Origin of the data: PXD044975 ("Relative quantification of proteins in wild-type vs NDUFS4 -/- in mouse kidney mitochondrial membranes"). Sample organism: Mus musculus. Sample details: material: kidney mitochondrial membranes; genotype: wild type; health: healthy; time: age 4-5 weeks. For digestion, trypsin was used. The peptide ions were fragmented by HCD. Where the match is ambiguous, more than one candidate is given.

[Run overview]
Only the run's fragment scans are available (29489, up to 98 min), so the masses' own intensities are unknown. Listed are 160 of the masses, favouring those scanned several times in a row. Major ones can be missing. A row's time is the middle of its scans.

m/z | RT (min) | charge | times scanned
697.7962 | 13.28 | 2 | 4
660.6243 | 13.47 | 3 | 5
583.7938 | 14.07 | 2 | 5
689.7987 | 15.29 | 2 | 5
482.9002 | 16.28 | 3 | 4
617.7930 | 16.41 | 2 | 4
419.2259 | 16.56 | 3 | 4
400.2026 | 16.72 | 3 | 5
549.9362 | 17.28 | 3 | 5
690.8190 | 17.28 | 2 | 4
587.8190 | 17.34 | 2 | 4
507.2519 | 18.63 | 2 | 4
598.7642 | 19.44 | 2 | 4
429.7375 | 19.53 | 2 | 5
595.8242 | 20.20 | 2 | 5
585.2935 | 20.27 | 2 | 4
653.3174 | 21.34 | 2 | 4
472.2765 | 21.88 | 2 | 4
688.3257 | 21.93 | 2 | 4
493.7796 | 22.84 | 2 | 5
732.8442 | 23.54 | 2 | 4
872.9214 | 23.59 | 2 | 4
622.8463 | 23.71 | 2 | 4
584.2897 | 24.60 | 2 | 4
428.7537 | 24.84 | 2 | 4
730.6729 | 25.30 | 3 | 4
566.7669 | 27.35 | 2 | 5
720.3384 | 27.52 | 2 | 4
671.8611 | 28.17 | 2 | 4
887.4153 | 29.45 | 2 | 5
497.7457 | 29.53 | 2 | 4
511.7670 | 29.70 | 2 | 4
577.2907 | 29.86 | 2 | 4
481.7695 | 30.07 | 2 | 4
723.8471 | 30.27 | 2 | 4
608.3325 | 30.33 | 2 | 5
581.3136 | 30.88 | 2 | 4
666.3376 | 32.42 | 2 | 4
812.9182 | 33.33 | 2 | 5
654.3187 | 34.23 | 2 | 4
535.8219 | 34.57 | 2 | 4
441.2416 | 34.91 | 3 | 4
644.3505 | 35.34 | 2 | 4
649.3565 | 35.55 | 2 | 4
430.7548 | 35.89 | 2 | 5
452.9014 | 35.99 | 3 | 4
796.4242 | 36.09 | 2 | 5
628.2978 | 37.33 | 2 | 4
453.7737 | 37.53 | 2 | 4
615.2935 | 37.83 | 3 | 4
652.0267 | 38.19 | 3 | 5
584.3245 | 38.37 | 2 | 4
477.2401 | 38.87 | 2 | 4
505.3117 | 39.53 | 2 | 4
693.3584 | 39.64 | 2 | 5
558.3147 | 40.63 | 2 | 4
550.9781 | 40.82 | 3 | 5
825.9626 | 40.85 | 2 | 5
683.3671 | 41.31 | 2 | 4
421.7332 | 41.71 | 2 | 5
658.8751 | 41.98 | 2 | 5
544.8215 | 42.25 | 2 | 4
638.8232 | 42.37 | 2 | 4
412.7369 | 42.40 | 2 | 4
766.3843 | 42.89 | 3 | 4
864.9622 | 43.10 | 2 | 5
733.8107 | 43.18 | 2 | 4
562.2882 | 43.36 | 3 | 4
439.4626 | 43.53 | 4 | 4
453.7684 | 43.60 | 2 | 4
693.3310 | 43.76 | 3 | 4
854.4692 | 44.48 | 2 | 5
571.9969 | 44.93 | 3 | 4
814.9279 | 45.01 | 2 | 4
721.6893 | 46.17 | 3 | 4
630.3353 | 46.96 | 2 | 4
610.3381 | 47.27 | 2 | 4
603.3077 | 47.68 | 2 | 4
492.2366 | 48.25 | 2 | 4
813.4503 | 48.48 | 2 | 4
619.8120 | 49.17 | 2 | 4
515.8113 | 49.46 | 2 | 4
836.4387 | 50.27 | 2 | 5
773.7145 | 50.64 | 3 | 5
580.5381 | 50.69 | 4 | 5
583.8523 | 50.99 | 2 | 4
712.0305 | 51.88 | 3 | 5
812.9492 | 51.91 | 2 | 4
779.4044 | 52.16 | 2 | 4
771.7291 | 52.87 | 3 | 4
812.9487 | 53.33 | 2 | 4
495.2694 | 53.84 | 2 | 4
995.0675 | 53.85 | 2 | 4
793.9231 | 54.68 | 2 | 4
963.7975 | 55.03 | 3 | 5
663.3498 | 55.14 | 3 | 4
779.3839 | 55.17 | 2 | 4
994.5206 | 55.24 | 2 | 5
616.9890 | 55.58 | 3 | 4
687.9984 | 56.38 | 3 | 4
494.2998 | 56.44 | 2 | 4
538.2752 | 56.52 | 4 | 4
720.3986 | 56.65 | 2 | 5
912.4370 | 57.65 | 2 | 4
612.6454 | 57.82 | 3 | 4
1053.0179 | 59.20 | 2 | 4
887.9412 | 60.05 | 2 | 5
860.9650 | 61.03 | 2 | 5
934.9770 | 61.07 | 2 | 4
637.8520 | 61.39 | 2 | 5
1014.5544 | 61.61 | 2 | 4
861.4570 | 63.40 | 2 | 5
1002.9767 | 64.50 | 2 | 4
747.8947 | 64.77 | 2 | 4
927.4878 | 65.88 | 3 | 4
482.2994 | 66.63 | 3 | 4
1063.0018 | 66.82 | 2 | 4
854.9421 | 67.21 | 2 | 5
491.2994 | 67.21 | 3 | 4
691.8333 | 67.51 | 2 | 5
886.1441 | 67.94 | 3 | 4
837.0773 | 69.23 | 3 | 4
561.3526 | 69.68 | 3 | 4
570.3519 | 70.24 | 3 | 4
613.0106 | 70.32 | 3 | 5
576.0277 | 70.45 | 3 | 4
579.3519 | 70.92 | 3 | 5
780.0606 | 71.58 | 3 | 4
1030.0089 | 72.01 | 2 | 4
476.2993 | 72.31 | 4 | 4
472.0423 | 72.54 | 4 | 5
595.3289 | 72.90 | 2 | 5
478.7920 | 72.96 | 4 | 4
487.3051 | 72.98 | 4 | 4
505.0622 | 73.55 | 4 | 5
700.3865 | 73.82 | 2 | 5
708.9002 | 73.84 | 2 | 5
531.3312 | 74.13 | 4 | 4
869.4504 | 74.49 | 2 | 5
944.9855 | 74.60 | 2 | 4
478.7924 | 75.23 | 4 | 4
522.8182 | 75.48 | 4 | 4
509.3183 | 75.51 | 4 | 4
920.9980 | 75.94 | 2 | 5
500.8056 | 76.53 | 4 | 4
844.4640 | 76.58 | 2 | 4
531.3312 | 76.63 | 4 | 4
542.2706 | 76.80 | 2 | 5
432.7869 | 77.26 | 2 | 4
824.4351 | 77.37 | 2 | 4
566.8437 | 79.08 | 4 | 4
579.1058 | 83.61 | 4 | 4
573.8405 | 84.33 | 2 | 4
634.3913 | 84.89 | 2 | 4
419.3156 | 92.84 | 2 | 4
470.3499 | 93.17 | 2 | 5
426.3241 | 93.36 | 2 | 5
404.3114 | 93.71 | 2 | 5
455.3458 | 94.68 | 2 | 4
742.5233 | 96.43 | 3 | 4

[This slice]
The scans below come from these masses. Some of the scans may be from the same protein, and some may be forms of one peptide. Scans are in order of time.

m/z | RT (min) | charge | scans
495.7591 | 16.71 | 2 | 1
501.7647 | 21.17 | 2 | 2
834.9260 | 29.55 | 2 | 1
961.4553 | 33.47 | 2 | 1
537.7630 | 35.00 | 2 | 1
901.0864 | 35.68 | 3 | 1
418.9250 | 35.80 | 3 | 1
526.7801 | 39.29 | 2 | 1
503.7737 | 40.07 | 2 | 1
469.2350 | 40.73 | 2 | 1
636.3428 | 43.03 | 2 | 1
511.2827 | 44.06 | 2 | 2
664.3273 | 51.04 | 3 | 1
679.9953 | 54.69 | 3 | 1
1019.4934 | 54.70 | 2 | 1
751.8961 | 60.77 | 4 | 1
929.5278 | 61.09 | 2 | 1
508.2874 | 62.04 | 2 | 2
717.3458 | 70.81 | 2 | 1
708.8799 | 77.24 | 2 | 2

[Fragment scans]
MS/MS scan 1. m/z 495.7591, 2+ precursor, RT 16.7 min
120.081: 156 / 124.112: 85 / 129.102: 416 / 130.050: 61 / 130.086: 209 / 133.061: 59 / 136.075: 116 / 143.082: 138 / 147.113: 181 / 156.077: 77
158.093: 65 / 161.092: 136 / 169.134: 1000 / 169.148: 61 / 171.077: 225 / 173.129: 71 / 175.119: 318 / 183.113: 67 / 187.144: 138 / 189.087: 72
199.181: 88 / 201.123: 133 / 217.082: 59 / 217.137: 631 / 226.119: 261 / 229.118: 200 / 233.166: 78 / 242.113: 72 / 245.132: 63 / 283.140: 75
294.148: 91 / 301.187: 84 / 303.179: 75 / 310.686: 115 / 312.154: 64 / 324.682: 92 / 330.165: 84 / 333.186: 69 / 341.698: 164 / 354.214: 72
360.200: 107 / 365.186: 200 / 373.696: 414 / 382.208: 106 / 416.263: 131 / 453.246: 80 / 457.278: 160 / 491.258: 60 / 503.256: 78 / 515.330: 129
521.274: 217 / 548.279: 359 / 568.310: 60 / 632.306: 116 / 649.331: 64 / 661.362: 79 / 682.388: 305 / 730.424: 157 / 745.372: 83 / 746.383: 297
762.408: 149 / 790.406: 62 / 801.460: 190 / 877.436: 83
Leading candidate: IDTLGSASAR (90%)
Marked peaks: 158.093 is y1-NH3; 175.119 is y1; 201.123 is a2; 229.118 is b2; 312.154 is b3-H2O; 330.165 is b3; 333.186 is y3; 491.258 is y5; 548.279 is y6; 661.362 is y7; 745.372 is b8; 762.408 is y8; 877.436 is y9

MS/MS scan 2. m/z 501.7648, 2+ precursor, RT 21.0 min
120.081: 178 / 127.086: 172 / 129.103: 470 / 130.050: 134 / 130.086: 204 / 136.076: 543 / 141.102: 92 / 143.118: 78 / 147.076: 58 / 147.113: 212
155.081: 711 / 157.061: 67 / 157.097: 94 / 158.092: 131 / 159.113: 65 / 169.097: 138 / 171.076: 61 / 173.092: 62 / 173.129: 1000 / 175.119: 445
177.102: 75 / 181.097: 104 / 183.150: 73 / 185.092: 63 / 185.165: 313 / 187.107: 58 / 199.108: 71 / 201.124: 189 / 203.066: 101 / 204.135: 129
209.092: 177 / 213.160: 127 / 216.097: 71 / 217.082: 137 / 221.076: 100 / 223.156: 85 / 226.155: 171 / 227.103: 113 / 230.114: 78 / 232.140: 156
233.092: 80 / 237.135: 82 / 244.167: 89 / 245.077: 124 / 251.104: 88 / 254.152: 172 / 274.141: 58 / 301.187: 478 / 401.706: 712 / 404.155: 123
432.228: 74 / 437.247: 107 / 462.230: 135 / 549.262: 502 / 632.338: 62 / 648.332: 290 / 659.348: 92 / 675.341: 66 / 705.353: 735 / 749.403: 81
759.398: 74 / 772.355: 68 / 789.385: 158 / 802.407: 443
Leading candidate: SIPGVSSAER (99%)
Marked peaks: 158.092 is y1-NH3; 173.129 is a2; 175.119 is y1; 201.124 is b2; 254.152 is int PGV; 274.141 is int VSS; 401.706 is y8 2+; 462.230 is y4; 549.262 is y5; 648.332 is y6; 705.353 is y7; 802.407 is y8

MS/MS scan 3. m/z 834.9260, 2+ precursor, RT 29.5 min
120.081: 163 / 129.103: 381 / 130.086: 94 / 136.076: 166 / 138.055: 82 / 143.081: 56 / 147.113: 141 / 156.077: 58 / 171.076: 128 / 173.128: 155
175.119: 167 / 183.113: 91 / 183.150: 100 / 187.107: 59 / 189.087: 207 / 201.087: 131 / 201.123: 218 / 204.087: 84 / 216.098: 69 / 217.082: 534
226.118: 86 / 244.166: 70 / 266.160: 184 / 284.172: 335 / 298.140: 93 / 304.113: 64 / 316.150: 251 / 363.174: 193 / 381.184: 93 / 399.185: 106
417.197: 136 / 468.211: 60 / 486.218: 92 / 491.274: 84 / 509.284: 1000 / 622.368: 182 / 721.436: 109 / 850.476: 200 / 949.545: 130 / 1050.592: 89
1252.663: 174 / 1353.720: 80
Leading candidate: TDVTSDTVEVLPQHK (99%)
Marked peaks: 129.103 is y1-H2O; 130.086 is y1-NH3; 147.113 is y1; 173.128 is int VT-CO; 183.113 is int VT-H2O; 189.087 is a2; 201.123 is int VT; 217.082 is b2; 226.118 is int PQ; 266.160 is y2-H2O; 284.172 is y2; 298.140 is b3-H2O; 304.113 is int TSD; 316.150 is b3; 399.185 is b4-H2O; 417.197 is b4; 486.218 is b5-H2O; 491.274 is y4-H2O; 509.284 is y4; 622.368 is y5; 721.436 is y6; 850.476 is y7; 949.545 is y8; 1050.592 is y9; 1252.663 is y11

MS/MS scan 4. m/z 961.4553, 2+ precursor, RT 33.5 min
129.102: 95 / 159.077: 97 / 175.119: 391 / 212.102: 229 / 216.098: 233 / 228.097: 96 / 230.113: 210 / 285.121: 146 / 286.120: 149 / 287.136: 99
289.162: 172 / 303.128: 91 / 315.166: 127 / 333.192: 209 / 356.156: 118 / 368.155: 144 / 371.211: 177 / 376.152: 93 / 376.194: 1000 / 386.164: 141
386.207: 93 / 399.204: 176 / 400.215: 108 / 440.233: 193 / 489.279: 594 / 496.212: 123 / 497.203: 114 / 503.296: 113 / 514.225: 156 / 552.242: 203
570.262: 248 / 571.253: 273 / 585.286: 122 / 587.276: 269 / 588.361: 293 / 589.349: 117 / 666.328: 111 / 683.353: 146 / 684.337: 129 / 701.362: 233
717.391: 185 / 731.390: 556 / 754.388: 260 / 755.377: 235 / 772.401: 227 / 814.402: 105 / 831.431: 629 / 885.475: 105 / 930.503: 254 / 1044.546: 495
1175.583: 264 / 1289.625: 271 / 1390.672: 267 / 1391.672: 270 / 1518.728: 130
Leading candidate: TGSGTQTNMNVNEVISNR (99%)
Marked peaks: 159.077 is b2; 175.119 is y1; 212.102 is int TQ-H2O; 216.098 is int TN; 228.097 is b3-H2O; 230.113 is int TQ; 285.121 is b4-H2O; 287.136 is int GTQ; 289.162 is y2; 303.128 is b4; 315.166 is int ISN; 376.194 is y3; 386.164 is b5-H2O; 489.279 is y4; 514.225 is b6-H2O; 717.391 is y6; 814.402 is y7-NH3; 831.431 is y7; 930.503 is y8; 1044.546 is y9; 1175.583 is y10; 1289.625 is y11; 1390.672 is y12; 1391.672 is y12 13C; 1518.728 is y13

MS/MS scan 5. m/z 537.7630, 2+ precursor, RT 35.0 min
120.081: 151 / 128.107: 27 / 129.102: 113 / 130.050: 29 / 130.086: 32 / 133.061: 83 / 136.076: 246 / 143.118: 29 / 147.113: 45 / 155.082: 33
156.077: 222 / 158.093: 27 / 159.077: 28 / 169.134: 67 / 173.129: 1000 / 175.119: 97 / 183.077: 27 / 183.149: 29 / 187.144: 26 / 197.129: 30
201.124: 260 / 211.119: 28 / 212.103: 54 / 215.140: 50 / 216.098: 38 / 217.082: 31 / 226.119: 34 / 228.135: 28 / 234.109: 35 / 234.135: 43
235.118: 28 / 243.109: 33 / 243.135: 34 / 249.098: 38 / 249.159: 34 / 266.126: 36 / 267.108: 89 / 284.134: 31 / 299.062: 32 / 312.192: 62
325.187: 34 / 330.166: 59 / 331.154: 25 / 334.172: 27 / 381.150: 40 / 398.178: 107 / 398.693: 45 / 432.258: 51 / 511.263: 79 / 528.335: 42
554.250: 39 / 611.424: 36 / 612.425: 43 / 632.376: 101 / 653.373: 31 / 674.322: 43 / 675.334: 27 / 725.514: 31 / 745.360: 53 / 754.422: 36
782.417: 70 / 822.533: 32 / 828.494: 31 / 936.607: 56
Leading candidate: SLEAYLNQH (99%)
Marked peaks: 136.076 is Imm-Y; 156.077 is y1; 173.129 is a2; 201.124 is b2; 215.140 is int LE-CO; 228.135 is int LN; 243.109 is int NQ; 243.135 is int LE; 266.126 is y2-H2O; 267.108 is y2-NH3; 284.134 is y2; 330.166 is b3; 381.150 is y3-NH3; 398.178 is y3; 511.263 is y4; 674.322 is y5; 745.360 is y6

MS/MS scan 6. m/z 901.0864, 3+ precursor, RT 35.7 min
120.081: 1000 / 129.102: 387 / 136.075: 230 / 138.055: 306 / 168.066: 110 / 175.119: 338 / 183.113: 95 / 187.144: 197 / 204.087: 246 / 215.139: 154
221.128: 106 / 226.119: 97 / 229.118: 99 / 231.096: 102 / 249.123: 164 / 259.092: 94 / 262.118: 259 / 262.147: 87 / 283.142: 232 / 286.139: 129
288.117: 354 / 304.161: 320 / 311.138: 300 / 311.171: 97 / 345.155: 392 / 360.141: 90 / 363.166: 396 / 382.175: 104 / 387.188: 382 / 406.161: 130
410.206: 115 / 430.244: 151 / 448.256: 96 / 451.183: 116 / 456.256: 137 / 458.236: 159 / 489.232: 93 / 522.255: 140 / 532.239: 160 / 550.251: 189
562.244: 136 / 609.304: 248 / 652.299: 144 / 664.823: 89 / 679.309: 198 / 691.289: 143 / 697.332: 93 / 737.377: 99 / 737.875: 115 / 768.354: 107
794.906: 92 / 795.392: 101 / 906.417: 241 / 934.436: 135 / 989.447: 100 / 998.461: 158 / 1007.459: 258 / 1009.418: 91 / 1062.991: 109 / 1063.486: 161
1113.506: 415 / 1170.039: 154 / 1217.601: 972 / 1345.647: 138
Leading candidate: GGFTLTEEYDDKQPLTSKEEEER (99%)
Marked peaks: 120.081 is Imm-F; 136.075 is Imm-Y; 175.119 is y1; 187.144 is int TL-CO; 215.139 is int TL; 221.128 is int FT-CO; 226.119 is int QP; 231.096 is int TE; 249.123 is int FT; 259.092 is int EE; 262.118 is b3; 304.161 is y2; 345.155 is b4-H2O; 360.141 is int TEE; 363.166 is b4; 387.188 is int KEE; 458.236 is b5-H2O; 562.244 is y4; 609.304 is y10 2+; 664.823 is y11-NH3 2+; 691.289 is y5; 737.377 is y12 2+; 737.875 is y12 2+ 13C; 906.417 is y7; 989.447 is y8-H2O; 1007.459 is y8; 1062.991 is y17 2+; 1063.486 is y17 2+ 13C; 1113.506 is y18 2+; 1170.039 is y19 2+; 1217.601 is y10; 1345.647 is y11

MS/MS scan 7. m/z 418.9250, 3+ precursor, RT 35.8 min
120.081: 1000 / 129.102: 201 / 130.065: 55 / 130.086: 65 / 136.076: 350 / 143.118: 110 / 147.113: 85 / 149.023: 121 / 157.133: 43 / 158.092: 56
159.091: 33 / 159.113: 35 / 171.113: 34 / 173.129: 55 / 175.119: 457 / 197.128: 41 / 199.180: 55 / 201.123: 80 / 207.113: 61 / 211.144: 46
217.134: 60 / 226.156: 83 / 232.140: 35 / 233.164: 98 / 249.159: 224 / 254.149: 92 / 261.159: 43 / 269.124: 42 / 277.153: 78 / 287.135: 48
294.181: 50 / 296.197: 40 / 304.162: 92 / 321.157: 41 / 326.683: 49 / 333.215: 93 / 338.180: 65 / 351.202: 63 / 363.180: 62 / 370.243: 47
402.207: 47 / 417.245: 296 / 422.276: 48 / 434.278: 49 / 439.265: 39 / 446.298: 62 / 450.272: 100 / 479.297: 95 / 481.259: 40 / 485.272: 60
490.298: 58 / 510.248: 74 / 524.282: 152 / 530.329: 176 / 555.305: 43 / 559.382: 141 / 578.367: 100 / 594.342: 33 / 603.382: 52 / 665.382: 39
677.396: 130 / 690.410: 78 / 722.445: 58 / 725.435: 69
Leading candidate: KPPVGVFIIER (99%)
Marked peaks: 120.081 is Imm-F; 158.092 is y1-NH3; 175.119 is y1; 197.128 is int PV; 226.156 is b2; 233.164 is int FI-CO; 254.149 is int PVG; 261.159 is int FI; 287.135 is y2-NH3; 294.181 is int PPV; 304.162 is y2; 351.202 is int PPVG; 417.245 is y3; 422.276 is b4; 450.272 is int PPVGV; 479.297 is b5; 530.329 is y4; 578.367 is b6; 677.396 is y5; 725.435 is b7

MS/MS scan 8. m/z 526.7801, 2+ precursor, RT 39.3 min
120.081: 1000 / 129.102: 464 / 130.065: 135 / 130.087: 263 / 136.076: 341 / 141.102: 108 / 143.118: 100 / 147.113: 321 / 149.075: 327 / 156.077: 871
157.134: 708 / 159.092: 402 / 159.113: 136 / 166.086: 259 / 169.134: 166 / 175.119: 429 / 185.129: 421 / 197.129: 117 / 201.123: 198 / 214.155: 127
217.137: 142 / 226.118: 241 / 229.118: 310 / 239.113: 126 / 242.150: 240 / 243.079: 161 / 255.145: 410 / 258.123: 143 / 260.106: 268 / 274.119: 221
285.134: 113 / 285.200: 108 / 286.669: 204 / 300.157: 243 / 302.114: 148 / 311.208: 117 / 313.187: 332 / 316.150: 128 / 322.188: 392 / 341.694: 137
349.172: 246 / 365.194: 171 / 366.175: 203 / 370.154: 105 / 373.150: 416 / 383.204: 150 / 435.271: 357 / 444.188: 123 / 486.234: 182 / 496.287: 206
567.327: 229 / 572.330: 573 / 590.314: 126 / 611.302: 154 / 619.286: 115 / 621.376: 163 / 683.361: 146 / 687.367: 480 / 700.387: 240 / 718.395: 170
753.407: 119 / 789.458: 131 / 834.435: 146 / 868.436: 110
Leading candidate: IADWAIQVH (99%)
Marked peaks: 156.077 is y1; 157.134 is a2; 159.092 is Imm-W; 185.129 is b2; 255.145 is y2; 300.157 is b3; 313.187 is int AIQ; 365.194 is y3-H2O; 366.175 is y3-NH3; 373.150 is int ADW; 383.204 is y3; 444.188 is int ADWA; 486.234 is b4; 496.287 is y4; 567.327 is y5; 753.407 is y6; 868.436 is y7

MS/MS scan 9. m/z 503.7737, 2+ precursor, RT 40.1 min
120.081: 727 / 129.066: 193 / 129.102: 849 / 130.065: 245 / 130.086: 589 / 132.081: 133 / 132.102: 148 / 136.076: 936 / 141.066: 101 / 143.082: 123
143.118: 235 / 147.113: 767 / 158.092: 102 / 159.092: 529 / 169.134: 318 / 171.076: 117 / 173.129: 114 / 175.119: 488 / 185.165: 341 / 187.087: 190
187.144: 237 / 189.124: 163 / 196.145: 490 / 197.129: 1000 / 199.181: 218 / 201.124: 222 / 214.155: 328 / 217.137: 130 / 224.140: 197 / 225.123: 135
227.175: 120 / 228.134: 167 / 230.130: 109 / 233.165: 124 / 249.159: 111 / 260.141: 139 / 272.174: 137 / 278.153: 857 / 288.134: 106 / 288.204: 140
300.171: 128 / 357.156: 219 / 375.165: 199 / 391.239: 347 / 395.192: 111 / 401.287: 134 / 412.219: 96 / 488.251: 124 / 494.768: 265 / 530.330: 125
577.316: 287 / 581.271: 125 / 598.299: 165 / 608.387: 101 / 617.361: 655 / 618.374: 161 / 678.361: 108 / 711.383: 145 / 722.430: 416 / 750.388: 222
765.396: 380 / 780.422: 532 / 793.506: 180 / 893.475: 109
Leading candidate: QLSTWLMK (99%)
Marked peaks: 129.102 is y1-H2O; 130.086 is y1-NH3; 147.113 is y1; 159.092 is Imm-W; 214.155 is a2; 224.140 is b2-H2O; 225.123 is b2-NH3; 260.141 is y2-H2O; 278.153 is y2; 357.156 is int STW-H2O; 375.165 is int STW; 391.239 is y3; 412.219 is b4-H2O; 488.251 is int LSTW; 494.768 is prec-H2O 2+; 577.316 is y4; 598.299 is b5-H2O; 678.361 is y5; 711.383 is b6-H2O; 765.396 is y6

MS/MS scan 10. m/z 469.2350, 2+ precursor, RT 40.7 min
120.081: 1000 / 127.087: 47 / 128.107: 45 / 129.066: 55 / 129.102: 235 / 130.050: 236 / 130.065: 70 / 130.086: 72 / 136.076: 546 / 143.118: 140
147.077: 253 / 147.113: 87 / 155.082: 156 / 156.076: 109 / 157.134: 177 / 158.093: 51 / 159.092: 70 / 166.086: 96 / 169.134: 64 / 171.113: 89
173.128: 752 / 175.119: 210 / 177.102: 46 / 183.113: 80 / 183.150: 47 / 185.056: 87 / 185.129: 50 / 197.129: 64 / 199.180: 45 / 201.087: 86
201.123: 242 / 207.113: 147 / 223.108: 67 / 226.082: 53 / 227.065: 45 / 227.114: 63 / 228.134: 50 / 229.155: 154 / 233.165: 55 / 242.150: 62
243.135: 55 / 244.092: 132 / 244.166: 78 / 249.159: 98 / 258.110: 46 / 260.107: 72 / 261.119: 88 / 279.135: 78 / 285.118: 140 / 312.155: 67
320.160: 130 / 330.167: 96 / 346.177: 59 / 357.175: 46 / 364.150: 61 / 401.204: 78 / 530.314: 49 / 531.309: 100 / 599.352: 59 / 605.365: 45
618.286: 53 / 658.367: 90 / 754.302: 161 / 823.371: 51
Against scan 5, this peptide measures about 137.06 Da lighter. The peaks in common include scan 5's b2 and b3. Moved by the same mass: that scan's y2 to 147.077 (y1 here), y3 to 261.119 (y2 here).
Leading candidate: SLEAYLNQ (98%)
Marked peaks: 129.066 is y1-H2O; 130.050 is y1-NH3; 136.076 is Imm-Y; 147.077 is y1; 173.128 is a2; 183.113 is b2-H2O; 201.123 is b2; 244.092 is y2-NH3; 261.119 is y2; 312.155 is b3-H2O; 330.167 is b3; 357.175 is y3-NH3; 364.150 is int EAY; 401.204 is b4

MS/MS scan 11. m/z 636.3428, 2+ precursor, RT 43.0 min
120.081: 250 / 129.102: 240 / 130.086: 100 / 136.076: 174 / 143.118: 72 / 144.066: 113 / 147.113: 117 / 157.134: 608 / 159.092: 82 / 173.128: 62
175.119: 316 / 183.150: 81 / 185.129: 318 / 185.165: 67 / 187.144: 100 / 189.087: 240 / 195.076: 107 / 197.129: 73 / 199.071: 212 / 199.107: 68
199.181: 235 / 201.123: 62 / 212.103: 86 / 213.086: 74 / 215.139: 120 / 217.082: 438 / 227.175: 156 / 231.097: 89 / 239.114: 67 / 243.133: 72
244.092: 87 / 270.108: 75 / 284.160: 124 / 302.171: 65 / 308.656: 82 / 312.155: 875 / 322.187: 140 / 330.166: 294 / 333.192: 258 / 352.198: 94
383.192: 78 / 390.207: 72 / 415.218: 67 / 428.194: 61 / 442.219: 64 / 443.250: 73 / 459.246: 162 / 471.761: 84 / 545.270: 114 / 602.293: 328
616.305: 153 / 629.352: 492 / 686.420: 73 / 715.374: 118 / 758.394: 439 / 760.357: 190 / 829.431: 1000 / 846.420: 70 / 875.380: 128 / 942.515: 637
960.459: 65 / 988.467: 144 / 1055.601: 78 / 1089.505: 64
Leading candidate: DTILAEGLHFR (99%)
Marked peaks: 120.081 is Imm-F; 157.134 is int LA-CO; 175.119 is y1; 185.129 is int LA; 187.144 is int TI-CO; 189.087 is a2; 197.129 is int TI-H2O; 199.071 is b2-H2O; 199.181 is int IL-CO; 215.139 is int TI; 217.082 is b2; 227.175 is int IL; 302.171 is a3; 312.155 is b3-H2O; 322.187 is y2; 330.166 is b3; 415.218 is y7 2+; 442.219 is y3-NH3; 443.250 is b4; 459.246 is y3; 471.761 is y8 2+; 629.352 is y5; 758.394 is y6; 829.431 is y7; 942.515 is y8; 1055.601 is y9

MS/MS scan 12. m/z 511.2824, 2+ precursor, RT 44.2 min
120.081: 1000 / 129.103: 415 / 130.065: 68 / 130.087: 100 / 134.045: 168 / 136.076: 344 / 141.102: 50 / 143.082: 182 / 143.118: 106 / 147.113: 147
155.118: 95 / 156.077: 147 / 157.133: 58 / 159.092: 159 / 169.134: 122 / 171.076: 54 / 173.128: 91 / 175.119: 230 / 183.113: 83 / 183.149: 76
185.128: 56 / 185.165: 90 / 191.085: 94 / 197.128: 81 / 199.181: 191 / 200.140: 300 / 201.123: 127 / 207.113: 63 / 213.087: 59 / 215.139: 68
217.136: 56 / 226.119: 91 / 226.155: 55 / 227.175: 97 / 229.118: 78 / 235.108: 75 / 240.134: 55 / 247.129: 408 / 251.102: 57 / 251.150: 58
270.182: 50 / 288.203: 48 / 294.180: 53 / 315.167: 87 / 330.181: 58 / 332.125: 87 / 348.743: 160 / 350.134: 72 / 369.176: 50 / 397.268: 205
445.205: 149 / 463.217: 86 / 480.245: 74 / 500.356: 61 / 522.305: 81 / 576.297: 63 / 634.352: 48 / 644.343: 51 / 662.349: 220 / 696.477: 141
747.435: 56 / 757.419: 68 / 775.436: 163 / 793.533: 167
Leading candidate: AKDFSLILD (98%)
Marked peaks: 120.081 is Imm-F; 134.045 is y1; 183.113 is b2-NH3; 200.140 is b2; 229.118 is y2-H2O; 247.129 is y2; 315.167 is b3; 332.125 is int DFS-H2O; 350.134 is int DFS; 445.205 is b4-NH3; 463.217 is int DFSL; 634.352 is a6; 644.343 is b6-H2O; 662.349 is b6; 757.419 is b7-H2O; 775.436 is b7

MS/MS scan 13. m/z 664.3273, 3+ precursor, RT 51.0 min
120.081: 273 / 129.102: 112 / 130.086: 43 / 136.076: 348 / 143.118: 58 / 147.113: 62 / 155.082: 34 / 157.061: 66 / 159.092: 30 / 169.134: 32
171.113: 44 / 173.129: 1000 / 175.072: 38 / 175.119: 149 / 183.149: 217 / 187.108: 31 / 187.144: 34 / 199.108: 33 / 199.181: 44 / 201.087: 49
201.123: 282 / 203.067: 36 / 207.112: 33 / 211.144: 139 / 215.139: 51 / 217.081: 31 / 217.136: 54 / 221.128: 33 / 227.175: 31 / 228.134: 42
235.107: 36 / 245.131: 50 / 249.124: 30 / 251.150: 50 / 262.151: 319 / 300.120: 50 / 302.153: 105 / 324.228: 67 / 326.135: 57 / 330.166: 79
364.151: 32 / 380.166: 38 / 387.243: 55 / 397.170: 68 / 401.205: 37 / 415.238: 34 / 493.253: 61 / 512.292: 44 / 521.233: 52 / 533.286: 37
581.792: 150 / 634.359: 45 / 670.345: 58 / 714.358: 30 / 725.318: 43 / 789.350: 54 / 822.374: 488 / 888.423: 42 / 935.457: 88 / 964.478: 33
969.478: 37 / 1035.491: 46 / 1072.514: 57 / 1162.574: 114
Relative to scan 5, this peptide measures about 916.45 Da heavier. Recurring here: scan 5's b2 and b3. Shifted by that mass: that scan's y1 to 1072.514 (y10 here).
Leading candidate: SLEAYLNQHLPGFGSDSR (99%)
Marked peaks: 120.081 is Imm-F; 136.076 is Imm-Y; 155.082 is int PG; 173.129 is a2; 175.072 is int SD-CO; 175.119 is y1; 183.149 is int LP-CO; 201.087 is int EA; 201.123 is b2; 203.067 is int SD; 207.112 is int AY-CO; 211.144 is int LP; 228.134 is int LN; 235.107 is int AY; 251.150 is int HL; 262.151 is y2; 326.135 is y6-NH3 2+; 330.166 is b3; 364.151 is int EAY; 380.166 is int NQH; 401.205 is b4; 493.253 is int LNQH; 521.233 is y5; 714.358 is y13 2+; 725.318 is y7; 822.374 is y8; 935.457 is y9; 1072.514 is y10

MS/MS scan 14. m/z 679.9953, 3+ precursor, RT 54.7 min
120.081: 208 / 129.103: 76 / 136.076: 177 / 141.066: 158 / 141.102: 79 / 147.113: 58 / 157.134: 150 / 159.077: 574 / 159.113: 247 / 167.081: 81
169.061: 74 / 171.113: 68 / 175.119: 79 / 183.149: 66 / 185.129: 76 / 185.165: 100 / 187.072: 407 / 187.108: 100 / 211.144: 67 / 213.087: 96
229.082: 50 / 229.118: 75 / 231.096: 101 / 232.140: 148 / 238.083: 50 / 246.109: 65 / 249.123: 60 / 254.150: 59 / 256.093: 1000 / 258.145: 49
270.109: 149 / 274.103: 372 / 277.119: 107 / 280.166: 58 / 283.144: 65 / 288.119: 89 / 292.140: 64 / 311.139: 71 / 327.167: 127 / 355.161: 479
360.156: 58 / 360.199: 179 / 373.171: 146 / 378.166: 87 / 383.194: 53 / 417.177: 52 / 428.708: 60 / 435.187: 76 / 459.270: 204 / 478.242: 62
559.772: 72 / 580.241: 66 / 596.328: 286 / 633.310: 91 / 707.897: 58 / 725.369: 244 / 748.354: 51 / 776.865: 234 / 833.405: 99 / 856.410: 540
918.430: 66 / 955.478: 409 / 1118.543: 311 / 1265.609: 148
Leading candidate: DASVIGTEFYVMEHVQGR (99%)
Marked peaks: 120.081 is Imm-F; 136.076 is Imm-Y; 159.077 is a2; 159.113 is int SV-CO; 169.061 is b2-H2O; 171.113 is int IG; 175.119 is y1; 187.072 is b2; 187.108 is int SV; 213.087 is int TE-H2O; 231.096 is int TE; 232.140 is y2; 246.109 is a3; 249.123 is int EF-CO; 256.093 is b3-H2O; 258.145 is int ASV; 270.109 is int GTE-H2O; 274.103 is b3; 277.119 is int EF; 283.144 is int FY-CO; 288.119 is int GTE; 311.139 is int FY; 355.161 is b4-H2O; 360.156 is int VME; 360.199 is y3; 373.171 is b4; 378.166 is int TEF; 428.708 is y7 2+; 435.187 is int GTEF; 459.270 is y4; 478.242 is y8 2+; 559.772 is y9 2+; 596.328 is y5; 633.310 is y10 2+; 725.369 is y6; 748.354 is y12 2+; 776.865 is y13 2+; 833.405 is y14 2+; 856.410 is y7; 955.478 is y8; 1118.543 is y9; 1265.609 is y10

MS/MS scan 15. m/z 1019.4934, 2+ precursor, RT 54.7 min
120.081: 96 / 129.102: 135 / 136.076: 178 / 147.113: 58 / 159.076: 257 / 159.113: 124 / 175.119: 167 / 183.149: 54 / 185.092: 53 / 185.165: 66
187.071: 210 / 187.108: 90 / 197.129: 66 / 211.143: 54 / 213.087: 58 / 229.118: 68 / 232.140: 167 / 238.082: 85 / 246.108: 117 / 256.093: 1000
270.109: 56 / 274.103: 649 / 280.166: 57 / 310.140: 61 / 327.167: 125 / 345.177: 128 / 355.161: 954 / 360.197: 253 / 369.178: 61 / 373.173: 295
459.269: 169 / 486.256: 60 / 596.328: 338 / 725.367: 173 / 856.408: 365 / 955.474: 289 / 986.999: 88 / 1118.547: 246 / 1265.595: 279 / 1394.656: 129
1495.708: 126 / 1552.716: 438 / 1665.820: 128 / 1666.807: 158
The same neutral mass as scan 14, at another charge and at about the same time. The peaks in common include scan 14's y3, y4, y5, y6, y7, y8, y9 and y10.
Leading candidate: DASVIGTEFYVMEHVQGR (99%)
Marked peaks: 120.081 is Imm-F; 136.076 is Imm-Y; 159.076 is a2; 159.113 is int SV-CO; 175.119 is y1; 187.071 is b2; 187.108 is int SV; 232.140 is y2; 246.108 is a3; 256.093 is b3-H2O; 274.103 is b3; 345.177 is a4; 355.161 is b4-H2O; 360.197 is y3; 373.173 is b4; 459.269 is y4; 486.256 is b5; 596.328 is y5; 725.367 is y6; 856.408 is y7; 955.474 is y8; 1118.547 is y9; 1265.595 is y10; 1394.656 is y11; 1495.708 is y12; 1552.716 is y13; 1665.820 is y14

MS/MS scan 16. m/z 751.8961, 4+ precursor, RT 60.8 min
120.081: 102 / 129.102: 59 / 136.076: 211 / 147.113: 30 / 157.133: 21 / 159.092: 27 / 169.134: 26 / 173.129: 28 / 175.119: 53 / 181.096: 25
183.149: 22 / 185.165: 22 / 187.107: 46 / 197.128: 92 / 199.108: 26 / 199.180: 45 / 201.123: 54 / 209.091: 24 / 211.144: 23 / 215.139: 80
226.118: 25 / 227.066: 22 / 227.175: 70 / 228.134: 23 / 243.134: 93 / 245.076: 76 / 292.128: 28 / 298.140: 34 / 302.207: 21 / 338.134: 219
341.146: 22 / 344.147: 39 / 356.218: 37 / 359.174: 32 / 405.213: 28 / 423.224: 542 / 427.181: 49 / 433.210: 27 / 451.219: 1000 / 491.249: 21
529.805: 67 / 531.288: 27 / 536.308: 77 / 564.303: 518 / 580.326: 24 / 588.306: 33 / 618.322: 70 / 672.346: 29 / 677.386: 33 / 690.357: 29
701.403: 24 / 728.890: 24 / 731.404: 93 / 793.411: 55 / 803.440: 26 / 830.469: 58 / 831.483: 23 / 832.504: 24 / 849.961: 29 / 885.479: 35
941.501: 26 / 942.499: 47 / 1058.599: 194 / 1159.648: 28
Leading candidate: [-17.0265]-QKHPEKEIEQLIELANYQVLSQQQK (90%)
Marked peaks: 129.102 is y1-H2O; 136.076 is Imm-Y; 147.113 is y1; 531.288 is y4; 618.322 is y5; 672.346 is b11 2+; 728.890 is b12 2+; 731.404 is y6; 793.411 is b13 2+; 830.469 is y7; 849.961 is b14 2+; 885.479 is b15 2+; 941.501 is y8-NH3; 942.499 is b16 2+

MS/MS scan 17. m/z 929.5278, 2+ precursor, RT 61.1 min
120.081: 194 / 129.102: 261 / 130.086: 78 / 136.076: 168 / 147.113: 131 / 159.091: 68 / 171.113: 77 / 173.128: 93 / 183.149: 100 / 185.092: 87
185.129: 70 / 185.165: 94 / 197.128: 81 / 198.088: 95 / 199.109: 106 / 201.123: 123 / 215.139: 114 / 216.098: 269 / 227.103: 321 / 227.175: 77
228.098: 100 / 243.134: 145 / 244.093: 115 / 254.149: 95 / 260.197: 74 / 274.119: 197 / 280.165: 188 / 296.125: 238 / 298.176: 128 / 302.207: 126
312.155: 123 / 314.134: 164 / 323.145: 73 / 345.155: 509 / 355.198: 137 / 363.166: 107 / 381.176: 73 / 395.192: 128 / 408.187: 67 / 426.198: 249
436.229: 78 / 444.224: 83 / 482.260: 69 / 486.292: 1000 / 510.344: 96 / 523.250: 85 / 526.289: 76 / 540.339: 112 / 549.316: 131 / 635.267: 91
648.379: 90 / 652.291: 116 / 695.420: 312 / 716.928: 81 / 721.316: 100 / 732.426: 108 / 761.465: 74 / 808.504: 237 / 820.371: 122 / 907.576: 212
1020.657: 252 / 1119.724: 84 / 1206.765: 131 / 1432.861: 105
Leading candidate: [-17.0265]-QVTNPESVLVIGQHILK (99%)
Marked peaks: 129.102 is y1-H2O; 130.086 is y1-NH3; 147.113 is y1; 260.197 is y2; 296.125 is int PES-H2O; 312.155 is b3; 314.134 is int PES; 323.145 is int GQH; 408.187 is b4-H2O; 426.198 is b4; 436.229 is int IGQH; 510.344 is y4; 523.250 is b5; 526.289 is int PESVL; 635.267 is b6-NH3; 652.291 is b6; 695.420 is y6; 716.928 is y13 2+; 721.316 is b7-H2O; 808.504 is y7; 907.576 is y8; 1020.657 is y9; 1119.724 is y10; 1206.765 is y11; 1432.861 is y13

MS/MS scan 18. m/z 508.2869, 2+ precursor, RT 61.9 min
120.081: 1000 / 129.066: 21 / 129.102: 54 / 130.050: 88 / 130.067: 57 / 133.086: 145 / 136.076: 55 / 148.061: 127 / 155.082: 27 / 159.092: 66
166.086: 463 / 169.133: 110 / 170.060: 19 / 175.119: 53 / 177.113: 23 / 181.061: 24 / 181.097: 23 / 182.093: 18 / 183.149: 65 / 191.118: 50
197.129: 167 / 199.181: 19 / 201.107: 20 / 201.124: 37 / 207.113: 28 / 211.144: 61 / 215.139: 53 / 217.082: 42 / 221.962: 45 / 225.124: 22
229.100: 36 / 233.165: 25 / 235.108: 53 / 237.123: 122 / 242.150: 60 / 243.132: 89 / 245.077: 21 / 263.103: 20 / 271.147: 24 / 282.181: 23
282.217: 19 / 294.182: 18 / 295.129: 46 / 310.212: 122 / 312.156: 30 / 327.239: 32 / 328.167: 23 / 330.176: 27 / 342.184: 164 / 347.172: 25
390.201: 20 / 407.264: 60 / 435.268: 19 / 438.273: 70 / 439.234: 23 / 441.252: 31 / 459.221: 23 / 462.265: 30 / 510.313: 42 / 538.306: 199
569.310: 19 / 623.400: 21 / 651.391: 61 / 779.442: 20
Leading candidate: MPIPVIQAF (99%)
Marked peaks: 120.081 is Imm-F; 166.086 is y1; 169.133 is int PV-CO; 183.149 is int PI-CO; 197.129 is int PV; 201.107 is a2; 211.144 is int PI; 229.100 is b2; 237.123 is y2; 242.150 is int IQ; 310.212 is int IPV; 342.184 is b3; 347.172 is y3-H2O; 407.264 is int PIPV; 438.273 is int PVIQ; 439.234 is b4; 510.313 is a5; 538.306 is b5; 651.391 is b6; 779.442 is b7

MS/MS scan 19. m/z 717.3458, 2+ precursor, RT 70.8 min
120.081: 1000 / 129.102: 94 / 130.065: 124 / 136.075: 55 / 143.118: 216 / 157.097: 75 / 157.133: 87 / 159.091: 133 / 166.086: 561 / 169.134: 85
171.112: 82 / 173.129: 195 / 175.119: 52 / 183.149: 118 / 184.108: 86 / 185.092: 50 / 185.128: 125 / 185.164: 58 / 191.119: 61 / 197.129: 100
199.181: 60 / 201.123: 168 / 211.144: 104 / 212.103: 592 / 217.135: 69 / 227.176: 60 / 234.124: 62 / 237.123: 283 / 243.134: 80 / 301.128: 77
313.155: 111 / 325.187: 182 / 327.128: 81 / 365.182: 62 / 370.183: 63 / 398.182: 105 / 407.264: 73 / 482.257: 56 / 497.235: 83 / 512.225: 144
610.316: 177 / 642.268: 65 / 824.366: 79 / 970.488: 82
Leading candidate: GIDPNLPNWNFF (75%)
Marked peaks: 120.081 is Imm-F; 143.118 is a2; 159.091 is Imm-W; 166.086 is y1; 171.112 is b2; 313.155 is y2; 325.187 is int PNL; 327.128 is int DPN; 365.182 is b4-H2O; 398.182 is int PNW; 497.235 is b5; 512.225 is int PNWN; 610.316 is b6; 824.366 is y6

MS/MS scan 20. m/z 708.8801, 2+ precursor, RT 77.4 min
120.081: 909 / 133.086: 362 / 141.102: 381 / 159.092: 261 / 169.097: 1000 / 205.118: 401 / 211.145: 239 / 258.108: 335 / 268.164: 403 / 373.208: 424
Leading candidate: AEGLWNLFLPAVS (80%)
Marked peaks: 120.081 is Imm-F; 141.102 is int PA-CO; 159.092 is Imm-W; 169.097 is int PA; 205.118 is y2; 211.145 is int LP; 258.108 is b3; 268.164 is int PAV; 373.208 is y4

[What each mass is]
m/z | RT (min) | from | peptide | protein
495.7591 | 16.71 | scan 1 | IDTLGSASAR | Acad11
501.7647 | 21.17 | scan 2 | SIPGVSSAER | Acad11
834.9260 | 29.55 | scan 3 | TDVTSDTVEVLPQHK | Acad11
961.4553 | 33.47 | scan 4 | TGSGTQTNMNVNEVISNR | Fh
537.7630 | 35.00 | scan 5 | SLEAYLNQH | Acad11
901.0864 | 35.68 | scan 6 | GGFTLTEEYDDKQPLTSKEEEER | a variant or close relative of Slc8a1
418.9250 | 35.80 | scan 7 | KPPVGVFIIER | Cdh1
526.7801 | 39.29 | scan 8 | IADWAIQVH | Acad11
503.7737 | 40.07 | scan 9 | QLSTWLMK | Acad11
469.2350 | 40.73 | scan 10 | SLEAYLNQ | Acad11
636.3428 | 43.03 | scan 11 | DTILAEGLHFR | Phb2
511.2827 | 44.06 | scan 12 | AKDFSLILD | Phb2
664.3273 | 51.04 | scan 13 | SLEAYLNQHLPGFGSDSR | Acad11
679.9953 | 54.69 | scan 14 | DASVIGTEFYVMEHVQGR | Acad11
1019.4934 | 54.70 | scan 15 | DASVIGTEFYVMEHVQGR | Acad11
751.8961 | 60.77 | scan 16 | [-17.0265]-QKHPEKEIEQLIELANYQVLSQQQK | Slc8a1
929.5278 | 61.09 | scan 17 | [-17.0265]-QVTNPESVLVIGQHILK | Yars2
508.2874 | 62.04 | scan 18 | MPIPVIQAF | Fh
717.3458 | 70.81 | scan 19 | GIDPNLPNWNFF (uncertain) | Acad11, if the peptide is right
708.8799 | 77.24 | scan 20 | AEGLWNLFLPAVS (uncertain) | Acad11, if the peptide is right

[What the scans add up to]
- Scans 1, 2, 3, 5, 8, 9, 10, 13, 14 and 15: 9 peptides of Acyl-CoA dehydrogenase family member 11 (Acad11, Q80XL6). These scans cover residues 3-17, 22-39, 108-125, 131-140, 198-205, 694-703 and 720-728 of its 779 residues. Scans 19 and 20 may belong here too.
- Scans 4 and 18: 2 peptides of Fumarate hydratase, mitochondrial (Fh, P97807). These scans cover residues 85-93 and 140-157 of its 507 residues.
- Scans 6 and 16: 2 peptides of Sodium/calcium exchanger 1 (Slc8a1, P70414) or of its close relatives.
- Scans 11 and 12: 2 peptides of Prohibitin-2 (Phb2, O35129). These scans cover residues 61-71 and 172-180 of its 299 residues.